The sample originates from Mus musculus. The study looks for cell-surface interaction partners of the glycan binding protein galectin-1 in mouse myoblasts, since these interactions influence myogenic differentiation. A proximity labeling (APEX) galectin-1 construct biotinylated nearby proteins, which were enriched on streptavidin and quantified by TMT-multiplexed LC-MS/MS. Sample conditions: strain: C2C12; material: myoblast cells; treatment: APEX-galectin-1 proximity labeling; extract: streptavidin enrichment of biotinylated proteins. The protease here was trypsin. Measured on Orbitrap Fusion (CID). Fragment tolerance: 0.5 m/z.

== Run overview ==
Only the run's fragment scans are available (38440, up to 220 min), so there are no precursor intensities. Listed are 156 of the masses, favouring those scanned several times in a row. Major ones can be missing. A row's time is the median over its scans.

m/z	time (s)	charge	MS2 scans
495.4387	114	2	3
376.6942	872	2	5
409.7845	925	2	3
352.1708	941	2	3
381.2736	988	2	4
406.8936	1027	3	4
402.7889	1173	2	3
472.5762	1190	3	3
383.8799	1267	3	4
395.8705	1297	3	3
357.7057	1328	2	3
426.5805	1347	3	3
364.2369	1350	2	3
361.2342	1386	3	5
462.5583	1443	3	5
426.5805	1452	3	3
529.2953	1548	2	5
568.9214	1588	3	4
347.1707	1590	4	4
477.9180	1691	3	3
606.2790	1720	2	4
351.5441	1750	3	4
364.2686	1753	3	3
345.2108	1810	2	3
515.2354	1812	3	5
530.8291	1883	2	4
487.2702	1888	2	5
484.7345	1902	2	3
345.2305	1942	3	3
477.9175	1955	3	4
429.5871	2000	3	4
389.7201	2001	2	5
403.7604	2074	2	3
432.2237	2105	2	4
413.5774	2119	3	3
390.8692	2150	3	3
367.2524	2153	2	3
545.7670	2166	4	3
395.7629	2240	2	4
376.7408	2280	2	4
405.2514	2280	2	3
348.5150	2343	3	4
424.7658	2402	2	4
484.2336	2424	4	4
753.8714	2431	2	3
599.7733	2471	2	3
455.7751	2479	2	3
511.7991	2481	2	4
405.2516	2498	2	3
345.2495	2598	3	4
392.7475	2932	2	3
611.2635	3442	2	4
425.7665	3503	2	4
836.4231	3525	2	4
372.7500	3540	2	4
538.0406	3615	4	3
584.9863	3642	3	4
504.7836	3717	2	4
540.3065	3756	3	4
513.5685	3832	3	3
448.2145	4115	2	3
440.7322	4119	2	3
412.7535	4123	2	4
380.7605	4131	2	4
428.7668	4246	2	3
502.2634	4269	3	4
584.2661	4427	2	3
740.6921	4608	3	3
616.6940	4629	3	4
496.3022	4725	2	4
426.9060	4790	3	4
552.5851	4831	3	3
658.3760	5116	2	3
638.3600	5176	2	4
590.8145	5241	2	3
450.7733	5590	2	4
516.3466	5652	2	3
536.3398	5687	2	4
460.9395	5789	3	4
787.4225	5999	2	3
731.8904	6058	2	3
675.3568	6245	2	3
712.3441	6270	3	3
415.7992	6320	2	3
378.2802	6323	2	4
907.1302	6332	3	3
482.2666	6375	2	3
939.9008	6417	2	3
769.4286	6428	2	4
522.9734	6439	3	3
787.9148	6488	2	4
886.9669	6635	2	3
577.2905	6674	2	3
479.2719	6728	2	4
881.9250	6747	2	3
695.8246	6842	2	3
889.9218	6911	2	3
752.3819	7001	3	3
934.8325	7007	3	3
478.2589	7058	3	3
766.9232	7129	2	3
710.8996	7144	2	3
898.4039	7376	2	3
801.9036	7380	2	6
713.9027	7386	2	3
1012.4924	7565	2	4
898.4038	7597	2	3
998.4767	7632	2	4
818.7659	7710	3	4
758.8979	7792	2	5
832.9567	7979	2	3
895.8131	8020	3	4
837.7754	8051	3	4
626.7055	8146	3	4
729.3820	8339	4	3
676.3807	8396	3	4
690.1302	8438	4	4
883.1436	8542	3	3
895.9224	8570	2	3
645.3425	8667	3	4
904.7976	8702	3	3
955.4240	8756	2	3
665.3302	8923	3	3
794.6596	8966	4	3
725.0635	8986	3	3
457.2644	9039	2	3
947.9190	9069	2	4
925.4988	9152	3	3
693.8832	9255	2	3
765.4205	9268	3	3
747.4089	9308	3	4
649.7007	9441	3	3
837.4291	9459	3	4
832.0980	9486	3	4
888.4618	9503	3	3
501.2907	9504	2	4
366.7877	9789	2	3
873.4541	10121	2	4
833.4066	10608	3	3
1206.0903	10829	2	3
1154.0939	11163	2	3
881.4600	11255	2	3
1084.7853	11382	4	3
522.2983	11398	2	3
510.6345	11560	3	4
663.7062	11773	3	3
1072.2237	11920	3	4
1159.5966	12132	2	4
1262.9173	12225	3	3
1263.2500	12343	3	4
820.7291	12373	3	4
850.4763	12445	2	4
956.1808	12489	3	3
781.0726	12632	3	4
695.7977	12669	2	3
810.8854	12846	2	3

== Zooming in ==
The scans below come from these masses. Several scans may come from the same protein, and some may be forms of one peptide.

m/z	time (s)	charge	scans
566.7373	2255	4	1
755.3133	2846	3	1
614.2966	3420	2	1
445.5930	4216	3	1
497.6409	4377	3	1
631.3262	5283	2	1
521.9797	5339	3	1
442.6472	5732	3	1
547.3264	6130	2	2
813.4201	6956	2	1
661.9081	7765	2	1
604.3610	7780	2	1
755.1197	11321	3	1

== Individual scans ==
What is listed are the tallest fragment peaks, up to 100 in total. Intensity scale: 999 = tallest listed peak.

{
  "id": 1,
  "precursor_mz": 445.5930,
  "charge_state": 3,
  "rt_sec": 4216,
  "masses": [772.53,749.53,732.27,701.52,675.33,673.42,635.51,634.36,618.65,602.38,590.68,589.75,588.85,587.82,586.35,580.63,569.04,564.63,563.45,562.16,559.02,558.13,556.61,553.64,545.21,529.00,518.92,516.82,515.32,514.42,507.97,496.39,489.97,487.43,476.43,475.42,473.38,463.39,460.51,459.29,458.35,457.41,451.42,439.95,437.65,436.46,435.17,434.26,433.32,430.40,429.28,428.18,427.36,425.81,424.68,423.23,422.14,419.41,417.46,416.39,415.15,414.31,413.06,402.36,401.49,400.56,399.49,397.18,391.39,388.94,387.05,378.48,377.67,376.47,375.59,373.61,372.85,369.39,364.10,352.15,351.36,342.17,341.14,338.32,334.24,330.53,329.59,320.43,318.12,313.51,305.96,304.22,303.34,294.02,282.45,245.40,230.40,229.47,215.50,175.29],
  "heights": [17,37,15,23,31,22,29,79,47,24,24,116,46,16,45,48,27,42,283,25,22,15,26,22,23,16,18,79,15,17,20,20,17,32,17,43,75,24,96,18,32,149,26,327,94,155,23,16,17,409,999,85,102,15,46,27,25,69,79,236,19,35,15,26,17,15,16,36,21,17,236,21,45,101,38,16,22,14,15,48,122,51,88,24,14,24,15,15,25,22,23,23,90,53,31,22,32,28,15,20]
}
Annotated peaks: y1 at 175.29 | y2 at 303.34 | y3 at 416.39 | y4 at 563.45 | y6 at 749.53 | b2 at 457.41 | b4 at 701.52 | b4^2 at 351.36 | b5^2 at 387.05 | b6^2 at 460.51 | a2 at 429.28 | y3 M+1 at 417.46 | b2 M+1 at 458.35 | y4 M+1 at 564.63
Leading candidate: VK[+229.1629]EDAFLQR
Posterior probability: 99%

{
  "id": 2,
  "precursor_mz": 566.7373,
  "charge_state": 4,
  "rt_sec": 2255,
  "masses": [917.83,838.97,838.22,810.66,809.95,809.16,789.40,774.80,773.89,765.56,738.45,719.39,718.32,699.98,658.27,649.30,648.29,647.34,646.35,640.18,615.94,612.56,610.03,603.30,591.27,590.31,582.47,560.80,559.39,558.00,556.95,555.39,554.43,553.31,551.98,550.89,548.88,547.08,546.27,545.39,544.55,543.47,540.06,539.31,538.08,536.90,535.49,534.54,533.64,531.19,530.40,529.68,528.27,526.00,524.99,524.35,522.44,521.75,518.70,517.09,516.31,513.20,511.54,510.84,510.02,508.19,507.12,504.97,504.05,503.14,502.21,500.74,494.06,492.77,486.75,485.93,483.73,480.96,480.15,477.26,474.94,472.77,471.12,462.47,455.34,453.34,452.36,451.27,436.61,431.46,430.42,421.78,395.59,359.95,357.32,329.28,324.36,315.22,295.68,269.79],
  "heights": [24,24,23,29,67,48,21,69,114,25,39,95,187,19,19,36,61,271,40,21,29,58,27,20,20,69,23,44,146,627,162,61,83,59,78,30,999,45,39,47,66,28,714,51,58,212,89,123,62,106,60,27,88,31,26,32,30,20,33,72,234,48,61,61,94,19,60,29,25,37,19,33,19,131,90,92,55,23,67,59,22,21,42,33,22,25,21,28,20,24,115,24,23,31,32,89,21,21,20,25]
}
Annotated peaks: y3 at 329.28 | y4 at 430.42 | y5 at 590.31 | y6 at 647.34 | y7 at 718.32 | y8 at 789.40 | b11^2 at 773.89 | y4 M+1 at 431.46 | y5 M+1 at 591.27 | y6 M+1 at 648.29 | y7 M+1 at 719.39
Leading candidate: [+229.1629]-SPSDC[+57.0215]C[+57.0215]HNQC[+57.0215]AAGC[+57.0215]TGPR
Posterior probability: 99%

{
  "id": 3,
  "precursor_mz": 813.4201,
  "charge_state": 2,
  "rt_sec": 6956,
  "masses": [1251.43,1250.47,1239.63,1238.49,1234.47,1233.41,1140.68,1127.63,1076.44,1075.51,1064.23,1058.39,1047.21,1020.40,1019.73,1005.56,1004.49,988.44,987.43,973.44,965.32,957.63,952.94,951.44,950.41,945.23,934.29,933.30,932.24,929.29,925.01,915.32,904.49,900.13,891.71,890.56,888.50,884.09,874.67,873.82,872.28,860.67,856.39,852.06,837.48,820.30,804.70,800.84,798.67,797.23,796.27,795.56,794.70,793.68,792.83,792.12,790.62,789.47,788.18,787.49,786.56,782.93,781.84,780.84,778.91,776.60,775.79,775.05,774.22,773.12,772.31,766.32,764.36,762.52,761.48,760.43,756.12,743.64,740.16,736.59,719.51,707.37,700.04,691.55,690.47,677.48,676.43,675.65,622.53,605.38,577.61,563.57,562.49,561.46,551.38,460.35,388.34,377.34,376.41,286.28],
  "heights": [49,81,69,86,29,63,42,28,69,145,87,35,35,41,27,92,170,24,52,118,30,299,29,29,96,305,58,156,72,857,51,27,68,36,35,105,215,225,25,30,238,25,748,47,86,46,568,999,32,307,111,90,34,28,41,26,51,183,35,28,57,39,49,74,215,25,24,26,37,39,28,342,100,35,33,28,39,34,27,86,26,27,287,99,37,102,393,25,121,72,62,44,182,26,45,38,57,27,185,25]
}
Annotated peaks: y1 at 376.41 | y2 at 562.49 | y3 at 676.43 | y4 at 789.47 | y5 at 890.56 | y6 at 1004.49 | y7 at 1075.51 | y8 at 1238.49 | y9^2 at 700.04 | b3 at 388.34 | b4 at 551.38 | b5 at 622.53 | b6 at 736.59 | b7 at 837.48 | b8 at 950.41 | b10 at 1250.47 | b7-NH3 at 820.30 | b8-NH3 at 933.30 | precursor-H2O^2 at 804.70 | y1 M+1 at 377.34 | y2 M+1 at 563.57 | y3 M+1 at 677.48 | y4 M+1 at 790.62 | y5 M+1 at 891.71 | b8-NH3 M+1 at 934.29 | b8 M+1 at 951.44 | y6 M+1 at 1005.56 | y7 M+1 at 1076.44 | y8 M+1 at 1239.63 | b10 M+1 at 1251.43
Leading candidate: NLC[+57.0215]YANTINWK[+229.1629]
Posterior probability: 99%

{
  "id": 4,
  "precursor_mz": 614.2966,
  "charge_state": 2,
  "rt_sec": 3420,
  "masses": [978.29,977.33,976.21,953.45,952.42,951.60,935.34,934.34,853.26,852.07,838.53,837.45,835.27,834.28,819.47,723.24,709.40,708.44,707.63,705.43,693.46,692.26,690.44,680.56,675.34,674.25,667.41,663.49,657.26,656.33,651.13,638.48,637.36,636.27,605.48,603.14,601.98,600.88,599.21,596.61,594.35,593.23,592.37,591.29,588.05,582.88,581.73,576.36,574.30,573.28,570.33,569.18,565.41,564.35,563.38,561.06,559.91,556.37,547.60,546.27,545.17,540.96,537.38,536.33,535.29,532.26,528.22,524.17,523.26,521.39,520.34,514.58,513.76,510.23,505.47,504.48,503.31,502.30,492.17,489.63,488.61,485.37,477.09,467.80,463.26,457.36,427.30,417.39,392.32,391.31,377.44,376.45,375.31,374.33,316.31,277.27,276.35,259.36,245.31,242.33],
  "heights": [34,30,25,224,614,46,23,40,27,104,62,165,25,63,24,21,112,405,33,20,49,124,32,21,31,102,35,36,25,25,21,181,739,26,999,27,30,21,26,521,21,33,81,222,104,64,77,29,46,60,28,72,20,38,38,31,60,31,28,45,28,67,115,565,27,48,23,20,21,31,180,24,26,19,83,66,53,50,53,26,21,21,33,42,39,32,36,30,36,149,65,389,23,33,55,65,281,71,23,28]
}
Annotated peaks: y1 at 376.45 | y2 at 536.33 | y3 at 637.36 | y4 at 708.44 | y5 at 837.45 | y6 at 952.42 | b2 at 276.35 | b3 at 391.31 | b4 at 520.34 | b5 at 591.29 | b6 at 692.26 | y4-H2O at 690.44 | y5-H2O at 819.47 | b4-H2O at 502.30 | b5-H2O at 573.28 | b6-H2O at 674.25 | precursor-H2O^2 at 605.48 | y1 M+1 at 377.44 | b3 M+1 at 392.32 | b4 M+1 at 521.39 | y2 M+1 at 537.38 | b5 M+1 at 592.37 | y3 M+1 at 638.48 | y4 M+1 at 709.40 | y5 M+1 at 838.53 | y6 M+1 at 953.45
Leading candidate: FQDEATC[+57.0215]K[+229.1629]
Posterior probability: 99%

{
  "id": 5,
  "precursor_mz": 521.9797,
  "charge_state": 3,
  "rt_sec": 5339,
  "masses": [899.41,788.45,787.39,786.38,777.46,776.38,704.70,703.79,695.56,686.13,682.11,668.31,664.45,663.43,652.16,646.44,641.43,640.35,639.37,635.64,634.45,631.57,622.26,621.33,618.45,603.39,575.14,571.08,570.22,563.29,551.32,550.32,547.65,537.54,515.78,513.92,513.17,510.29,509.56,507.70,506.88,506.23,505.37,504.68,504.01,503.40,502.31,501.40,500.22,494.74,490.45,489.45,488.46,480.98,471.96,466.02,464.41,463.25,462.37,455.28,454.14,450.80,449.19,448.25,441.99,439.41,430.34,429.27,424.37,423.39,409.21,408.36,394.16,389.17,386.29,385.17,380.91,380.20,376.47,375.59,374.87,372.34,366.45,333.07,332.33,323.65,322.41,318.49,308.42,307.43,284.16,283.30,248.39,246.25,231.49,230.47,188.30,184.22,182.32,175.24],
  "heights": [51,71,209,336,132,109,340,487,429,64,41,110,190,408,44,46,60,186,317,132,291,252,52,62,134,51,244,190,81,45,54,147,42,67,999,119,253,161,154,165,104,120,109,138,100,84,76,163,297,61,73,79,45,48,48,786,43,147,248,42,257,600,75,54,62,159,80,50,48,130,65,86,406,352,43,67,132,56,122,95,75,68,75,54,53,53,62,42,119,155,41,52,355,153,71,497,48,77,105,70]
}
Against scan 1, this peptide measures about 229.16 Da heavier. Shared peaks include scan 1's y1 and y4. Moved by the same mass, divided by the ion's charge: that scan's b4^2 to 466.02, b6^2 to 575.14.
Annotated peaks: y1 at 175.24 | y4 at 563.29 | y5 at 634.45 | y6^2 at 375.59 | y8^2 at 618.45 | b3^2 at 408.36 | b4^2 at 466.02 | b6^2 at 575.14 | b7^2 at 631.57 | b8^2 at 695.56 | y5 M+1 at 635.64
Leading candidate: [+229.1629]-VK[+229.1629]EDAFLQR
Posterior probability: 95%

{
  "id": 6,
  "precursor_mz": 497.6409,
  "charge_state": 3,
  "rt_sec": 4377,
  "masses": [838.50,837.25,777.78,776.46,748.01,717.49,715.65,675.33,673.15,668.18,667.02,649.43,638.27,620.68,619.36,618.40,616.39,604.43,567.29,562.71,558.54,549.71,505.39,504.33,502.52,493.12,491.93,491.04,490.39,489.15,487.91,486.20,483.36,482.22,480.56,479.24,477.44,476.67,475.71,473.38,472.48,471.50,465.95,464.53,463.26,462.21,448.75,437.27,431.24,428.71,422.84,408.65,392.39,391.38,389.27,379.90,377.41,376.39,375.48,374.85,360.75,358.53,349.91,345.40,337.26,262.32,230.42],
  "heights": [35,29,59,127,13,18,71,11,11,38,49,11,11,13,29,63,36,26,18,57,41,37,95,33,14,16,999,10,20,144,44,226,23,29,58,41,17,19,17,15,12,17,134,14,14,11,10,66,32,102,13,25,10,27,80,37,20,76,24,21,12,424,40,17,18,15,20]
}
Annotated peaks: y1 at 376.39 | y2 at 504.33 | y4^2 at 358.53 | b5 at 776.46 | y2-H2O or b7-NH3^2 at 486.20 | precursor-H2O^3 at 491.93 | y1 M+1 at 377.41
Leading candidate: K[+229.1629]LFGTPNQK[+229.1629]
Posterior probability: 70%

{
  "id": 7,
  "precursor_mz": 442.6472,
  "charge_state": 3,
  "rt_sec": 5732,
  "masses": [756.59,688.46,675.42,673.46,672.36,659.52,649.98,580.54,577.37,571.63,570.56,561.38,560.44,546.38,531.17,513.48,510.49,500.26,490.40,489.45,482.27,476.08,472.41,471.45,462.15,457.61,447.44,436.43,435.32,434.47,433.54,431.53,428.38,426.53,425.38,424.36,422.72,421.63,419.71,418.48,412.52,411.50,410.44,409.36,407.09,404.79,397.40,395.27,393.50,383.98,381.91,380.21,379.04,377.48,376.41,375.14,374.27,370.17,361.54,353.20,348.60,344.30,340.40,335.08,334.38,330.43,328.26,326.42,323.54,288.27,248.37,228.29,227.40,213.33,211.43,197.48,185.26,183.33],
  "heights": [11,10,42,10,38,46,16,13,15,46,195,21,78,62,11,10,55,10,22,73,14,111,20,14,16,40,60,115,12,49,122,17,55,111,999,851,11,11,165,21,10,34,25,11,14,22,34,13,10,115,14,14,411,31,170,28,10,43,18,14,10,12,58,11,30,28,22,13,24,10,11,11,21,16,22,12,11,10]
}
Annotated peaks: y1 at 376.41 | y2 at 489.45 | y3 at 560.44 | y4 at 659.52 | y4^2 at 330.43 | y5^2 at 379.04 | b3 at 570.56 | b4^2 at 334.38 | b5^2 at 383.98 | b6^2 at 419.71 | b7^2 at 476.08 | y1 M+1 at 377.48 | y2 M+1 at 490.40 | y3 M+1 at 561.38 | b3 M+1 at 571.63
Leading candidate: VK[+229.1629]IPVAIK[+229.1629]
Posterior probability: 95%

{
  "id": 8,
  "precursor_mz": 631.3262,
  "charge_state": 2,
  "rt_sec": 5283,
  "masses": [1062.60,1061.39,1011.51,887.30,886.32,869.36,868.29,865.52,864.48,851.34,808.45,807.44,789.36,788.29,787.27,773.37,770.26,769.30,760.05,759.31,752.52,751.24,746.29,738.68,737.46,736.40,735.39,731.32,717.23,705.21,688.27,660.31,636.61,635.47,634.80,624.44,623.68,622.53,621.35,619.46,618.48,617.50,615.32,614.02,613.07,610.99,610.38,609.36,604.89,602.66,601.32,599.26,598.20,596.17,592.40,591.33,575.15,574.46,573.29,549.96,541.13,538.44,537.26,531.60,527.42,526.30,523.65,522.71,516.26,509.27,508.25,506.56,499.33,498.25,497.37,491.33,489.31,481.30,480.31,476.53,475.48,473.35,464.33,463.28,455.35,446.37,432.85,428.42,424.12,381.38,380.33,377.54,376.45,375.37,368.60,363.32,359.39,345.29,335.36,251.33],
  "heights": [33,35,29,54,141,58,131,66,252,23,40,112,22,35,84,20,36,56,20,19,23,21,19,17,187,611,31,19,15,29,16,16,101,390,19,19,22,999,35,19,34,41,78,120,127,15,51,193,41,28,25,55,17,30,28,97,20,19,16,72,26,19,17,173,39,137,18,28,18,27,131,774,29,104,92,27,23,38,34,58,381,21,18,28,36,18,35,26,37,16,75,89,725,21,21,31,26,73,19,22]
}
Annotated peaks: y1 at 376.45 | y2 at 475.48 | y3 at 635.47 | y4 at 736.40 | y5 at 807.44 | y6 at 864.48 | y7 at 1011.51 | y7^2 at 506.56 | b5 at 526.30 | b7 at 787.27 | b8 at 886.32 | y7-H2O^2 at 497.37 | b5-H2O at 508.25 | b6-H2O at 609.36 | b7-H2O at 769.30 | b8-H2O at 868.29 | a5 at 498.25 | a6 at 599.26 | precursor-H2O^2 at 622.53 | y1 M+1 at 377.54 | y2 M+1 at 476.53 | b5-H2O M+1 at 509.27 | b5 M+1 at 527.42 | b6-H2O M+1 at 610.38 | y3 M+1 at 636.61 | y4 M+1 at 737.46 | b7 M+1 at 788.29 | y5 M+1 at 808.45 | y6 M+1 at 865.52 | b8-H2O M+1 at 869.36 | b8 M+1 at 887.30
Leading candidate: YSFGATC[+57.0215]VK[+229.1629]
Posterior probability: 99%

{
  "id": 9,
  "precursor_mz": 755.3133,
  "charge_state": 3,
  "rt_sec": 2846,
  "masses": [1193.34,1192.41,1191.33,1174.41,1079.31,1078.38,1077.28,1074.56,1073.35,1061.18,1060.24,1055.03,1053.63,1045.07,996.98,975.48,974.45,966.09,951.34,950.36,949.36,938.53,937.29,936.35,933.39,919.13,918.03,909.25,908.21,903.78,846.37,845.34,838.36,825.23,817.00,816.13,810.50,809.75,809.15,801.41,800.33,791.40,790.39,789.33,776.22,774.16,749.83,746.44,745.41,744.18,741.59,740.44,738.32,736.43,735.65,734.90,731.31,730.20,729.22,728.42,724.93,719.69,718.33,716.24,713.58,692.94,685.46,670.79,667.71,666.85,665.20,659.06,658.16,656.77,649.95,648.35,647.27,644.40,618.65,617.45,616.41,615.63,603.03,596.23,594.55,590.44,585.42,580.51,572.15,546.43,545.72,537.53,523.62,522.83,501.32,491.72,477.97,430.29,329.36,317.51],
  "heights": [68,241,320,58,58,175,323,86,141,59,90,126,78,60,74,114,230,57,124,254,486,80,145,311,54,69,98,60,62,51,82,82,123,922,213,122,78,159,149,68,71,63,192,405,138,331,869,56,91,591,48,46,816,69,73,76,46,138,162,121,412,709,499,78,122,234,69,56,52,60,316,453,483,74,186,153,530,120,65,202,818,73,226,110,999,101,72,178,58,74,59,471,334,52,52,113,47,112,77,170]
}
Same neutral mass as scan 2, in a different charge state, but 10 min later. Recurring here: that scan's b11^2, y4, y6, y7 and y8.
Annotated peaks: y4 at 430.29 | y6 at 647.27 | y7 at 718.33 | y8 at 789.33 | y9 at 949.36 | y11 at 1191.33 | y11^2 at 596.23 | y12^2 at 665.20 | y14^2 at 825.23 | y17^2 at 974.45 | b3 at 501.32 | b4 at 616.41 | b5 at 776.22 | b6 at 936.35 | b7 at 1073.35 | b7^2 at 537.53 | b8^2 at 594.55 | b9^2 at 658.16 | b10^2 at 738.32 | b11^2 at 774.16 | b12^2 at 809.75 | b14^2 at 918.03 | b16^2 at 996.98 | y11-NH3 at 1174.41 | b10-H2O^2 at 729.22 | b4 M+1 at 617.45 | y6 M+1 at 648.35 | y8 M+1 at 790.39 | b6 M+1 at 937.29 | y9 M+1 at 950.36 | y11 M+1 at 1192.41
Leading candidate: [+229.1629]-SPSDC[+57.0215]C[+57.0215]HNQC[+57.0215]AAGC[+57.0215]TGPR
Posterior probability: 99%

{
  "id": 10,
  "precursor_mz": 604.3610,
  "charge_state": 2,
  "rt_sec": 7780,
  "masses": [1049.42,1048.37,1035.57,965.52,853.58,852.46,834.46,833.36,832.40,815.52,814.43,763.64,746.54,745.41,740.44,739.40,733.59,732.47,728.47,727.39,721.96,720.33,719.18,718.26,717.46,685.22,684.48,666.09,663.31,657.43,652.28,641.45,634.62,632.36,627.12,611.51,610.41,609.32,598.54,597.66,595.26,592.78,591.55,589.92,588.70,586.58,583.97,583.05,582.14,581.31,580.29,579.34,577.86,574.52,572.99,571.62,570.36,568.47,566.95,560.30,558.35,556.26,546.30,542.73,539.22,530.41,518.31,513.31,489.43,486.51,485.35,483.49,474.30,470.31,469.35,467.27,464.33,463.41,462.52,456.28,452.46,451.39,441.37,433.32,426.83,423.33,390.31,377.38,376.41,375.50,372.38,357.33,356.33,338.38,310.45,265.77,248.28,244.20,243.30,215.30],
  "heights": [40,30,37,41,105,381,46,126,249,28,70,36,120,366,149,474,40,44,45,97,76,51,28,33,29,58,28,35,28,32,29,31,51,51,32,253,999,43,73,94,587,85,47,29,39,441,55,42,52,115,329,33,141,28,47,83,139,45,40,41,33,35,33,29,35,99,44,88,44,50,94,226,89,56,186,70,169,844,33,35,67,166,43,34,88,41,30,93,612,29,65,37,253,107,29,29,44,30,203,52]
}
Annotated peaks: y1 at 376.41 | y2 at 463.41 | y3 at 610.41 | y4 at 739.40 | y5 at 852.46 | y5^2 at 426.83 | y6^2 at 483.49 | b2 at 243.30 | b3 at 356.33 | b4 at 469.35 | b6 at 745.41 | b7 at 832.40 | b3-H2O at 338.38 | b4-H2O at 451.39 | b5-H2O at 580.29 | b6-H2O at 727.39 | b7-H2O at 814.43 | a5 at 570.36 | precursor-H2O^2 at 595.26 | b3 M+1 at 357.33 | y1 M+1 at 377.38 | b4-H2O M+1 at 452.46 | y2 M+1 at 464.33 | b4 M+1 at 470.31 | b5-H2O M+1 at 581.31 | y3 M+1 at 611.51 | b6-H2O M+1 at 728.47 | y4 M+1 at 740.44 | b6 M+1 at 746.54 | b7-H2O M+1 at 815.52 | b7 M+1 at 833.36 | y5 M+1 at 853.58
Leading candidate: ELILEFSK[+229.1629]
Posterior probability: 99%

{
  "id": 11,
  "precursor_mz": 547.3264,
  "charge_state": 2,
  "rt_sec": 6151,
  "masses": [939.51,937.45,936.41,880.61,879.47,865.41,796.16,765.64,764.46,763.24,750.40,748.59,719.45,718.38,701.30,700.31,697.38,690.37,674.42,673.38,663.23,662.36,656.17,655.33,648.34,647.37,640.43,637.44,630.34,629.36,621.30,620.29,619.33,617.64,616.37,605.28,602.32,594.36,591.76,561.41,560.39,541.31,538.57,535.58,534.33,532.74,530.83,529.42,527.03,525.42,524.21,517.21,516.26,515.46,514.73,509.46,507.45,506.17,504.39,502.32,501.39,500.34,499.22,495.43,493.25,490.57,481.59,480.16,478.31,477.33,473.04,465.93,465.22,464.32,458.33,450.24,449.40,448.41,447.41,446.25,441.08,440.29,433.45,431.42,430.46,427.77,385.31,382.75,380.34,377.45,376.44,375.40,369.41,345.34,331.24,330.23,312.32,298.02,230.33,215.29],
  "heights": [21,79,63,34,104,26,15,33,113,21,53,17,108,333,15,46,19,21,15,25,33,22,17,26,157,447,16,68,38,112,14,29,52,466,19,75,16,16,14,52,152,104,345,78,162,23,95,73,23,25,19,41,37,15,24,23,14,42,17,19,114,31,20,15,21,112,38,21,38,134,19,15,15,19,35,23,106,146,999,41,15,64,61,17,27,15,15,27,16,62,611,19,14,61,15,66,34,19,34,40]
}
Annotated peaks: y1 at 376.44 | y2 at 447.41 | y3 at 560.39 | y4 at 617.64 | y5 at 764.46 | y6 at 879.47 | b2 at 215.29 | b3 at 330.23 | b4 at 477.33 | b5 at 534.33 | b6 at 647.37 | b7 at 718.38 | b3-H2O at 312.32 | b5-H2O at 516.26 | b6-H2O at 629.36 | precursor-H2O^2 at 538.57 | y1 M+1 at 377.45 | y2 M+1 at 448.41 | b4 M+1 at 478.31 | y3 M+1 at 561.41 | b6-H2O M+1 at 630.34 | b6 M+1 at 648.34 | b7 M+1 at 719.45 | y5 M+1 at 765.64 | y6 M+1 at 880.61
Leading candidate: ITDFGLAK[+229.1629]
Posterior probability: 99%

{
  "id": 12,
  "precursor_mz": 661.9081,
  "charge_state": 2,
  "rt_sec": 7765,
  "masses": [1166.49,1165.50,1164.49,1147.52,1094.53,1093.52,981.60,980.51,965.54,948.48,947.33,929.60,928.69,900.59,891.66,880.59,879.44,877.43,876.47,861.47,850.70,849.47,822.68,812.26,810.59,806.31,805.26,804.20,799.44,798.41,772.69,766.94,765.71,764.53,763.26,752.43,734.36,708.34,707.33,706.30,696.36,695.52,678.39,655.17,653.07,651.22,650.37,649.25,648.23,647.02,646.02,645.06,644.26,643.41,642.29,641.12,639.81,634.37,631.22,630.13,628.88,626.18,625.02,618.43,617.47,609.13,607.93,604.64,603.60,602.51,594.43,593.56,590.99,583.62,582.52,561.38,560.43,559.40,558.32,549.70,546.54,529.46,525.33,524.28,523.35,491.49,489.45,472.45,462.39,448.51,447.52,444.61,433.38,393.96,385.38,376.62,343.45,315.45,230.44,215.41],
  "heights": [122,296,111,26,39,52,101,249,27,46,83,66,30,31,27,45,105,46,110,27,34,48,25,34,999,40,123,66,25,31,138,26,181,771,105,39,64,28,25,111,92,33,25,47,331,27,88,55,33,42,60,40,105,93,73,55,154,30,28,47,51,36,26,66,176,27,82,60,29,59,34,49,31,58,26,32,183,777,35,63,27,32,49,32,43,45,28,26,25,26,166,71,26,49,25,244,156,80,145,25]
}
Relative to scan 11, the neutral mass is about 229.16 Da heavier. Recurring here: scan 11's y2, y4, y5 and y6. Shifted by that mass: that scan's b3 to 559.40, b4 to 706.30, b5 to 763.26, b6 to 876.47, b7 to 947.33.
Annotated peaks: y2 at 447.52 | y4 at 617.47 | y5 at 764.53 | y6 at 879.44 | y7 at 980.51 | b1 at 343.45 | b3 at 559.40 | b4 at 706.30 | b5 at 763.26 | b6 at 876.47 | b7 at 947.33 | y6-H2O at 861.47 | b7-H2O at 929.60 | a1 at 315.45 | precursor-H2O^2 at 653.07 | y2 M+1 at 448.51 | y4 M+1 at 618.43 | b4 M+1 at 707.33 | y5 M+1 at 765.71 | b6 M+1 at 877.43 | y6 M+1 at 880.59 | b7 M+1 at 948.48 | y7 M+1 at 981.60
Leading candidate: [+229.1629]-ITDFGLAK[+229.1629]
Posterior probability: 99%

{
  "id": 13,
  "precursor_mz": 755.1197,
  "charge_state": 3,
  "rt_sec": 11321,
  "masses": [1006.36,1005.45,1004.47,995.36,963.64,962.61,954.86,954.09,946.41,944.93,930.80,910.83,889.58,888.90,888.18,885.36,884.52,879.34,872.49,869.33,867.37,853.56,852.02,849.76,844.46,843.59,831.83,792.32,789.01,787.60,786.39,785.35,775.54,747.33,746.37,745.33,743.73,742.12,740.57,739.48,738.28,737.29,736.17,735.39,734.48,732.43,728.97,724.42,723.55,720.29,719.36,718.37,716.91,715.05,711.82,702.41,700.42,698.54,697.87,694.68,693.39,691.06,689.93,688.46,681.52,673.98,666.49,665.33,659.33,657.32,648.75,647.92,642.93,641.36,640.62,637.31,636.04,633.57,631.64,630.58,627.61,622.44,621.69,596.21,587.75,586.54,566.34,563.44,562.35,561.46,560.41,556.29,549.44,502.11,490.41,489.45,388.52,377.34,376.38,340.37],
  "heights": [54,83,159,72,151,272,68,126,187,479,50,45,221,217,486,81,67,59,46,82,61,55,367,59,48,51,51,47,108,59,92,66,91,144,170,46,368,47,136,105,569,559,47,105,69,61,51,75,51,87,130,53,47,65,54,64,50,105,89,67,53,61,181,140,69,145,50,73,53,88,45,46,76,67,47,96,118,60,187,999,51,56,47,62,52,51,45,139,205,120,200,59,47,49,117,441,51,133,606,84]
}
Annotated peaks: y1 at 376.38 | y2 at 489.45 | y3 at 560.41 | y4 at 688.46 | y5 at 775.54 | y6 at 889.58 | y10^2 at 630.58 | y12^2 at 743.73 | y16^2 at 962.61 | b3 at 340.37 | b5 at 566.34 | b17^2 at 888.18 | b18^2 at 944.93 | y1 M+1 at 377.34 | y2 M+1 at 490.41
Leading candidate: LLLPEDPLISGLLNSQALK[+229.1629]
Posterior probability: 99%

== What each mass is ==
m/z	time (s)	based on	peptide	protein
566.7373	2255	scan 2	[+229.1629]-SPSDC[+57.0215]C[+57.0215]HNQC[+57.0215]AAGC[+57.0215]TGPR	Egfr
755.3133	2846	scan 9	[+229.1629]-SPSDC[+57.0215]C[+57.0215]HNQC[+57.0215]AAGC[+57.0215]TGPR	Egfr
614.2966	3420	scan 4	FQDEATC[+57.0215]K[+229.1629]	Egfr
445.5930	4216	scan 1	VK[+229.1629]EDAFLQR	Egfr
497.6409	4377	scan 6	K[+229.1629]LFGTPNQK[+229.1629] (uncertain)	Egfr, if the peptide is right
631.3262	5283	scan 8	YSFGATC[+57.0215]VK[+229.1629]	Egfr
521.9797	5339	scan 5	[+229.1629]-VK[+229.1629]EDAFLQR	Egfr
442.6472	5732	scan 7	VK[+229.1629]IPVAIK[+229.1629]	Egfr (or a close relative)
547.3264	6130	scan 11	ITDFGLAK[+229.1629]	Egfr
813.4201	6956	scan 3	NLC[+57.0215]YANTINWK[+229.1629]	Egfr
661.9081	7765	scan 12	[+229.1629]-ITDFGLAK[+229.1629]	Egfr
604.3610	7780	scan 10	ELILEFSK[+229.1629]	Egfr
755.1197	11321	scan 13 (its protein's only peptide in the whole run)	LLLPEDPLISGLLNSQALK[+229.1629]	Fasn (rests on one peptide)

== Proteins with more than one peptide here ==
- Scans 1, 2, 3, 4, 5, 7, 8, 9, 10, 11 and 12: 8 peptides of Epidermal growth factor receptor (Egfr, Q01279). These scans cover residues 227-244, 254-261, 285-293, 468-478, 740-747, 855-862, 965-972 and 1060-1068 of its 1210 residues. 1 of the peptides could also come from a close relative. Scan 6 may belong here too.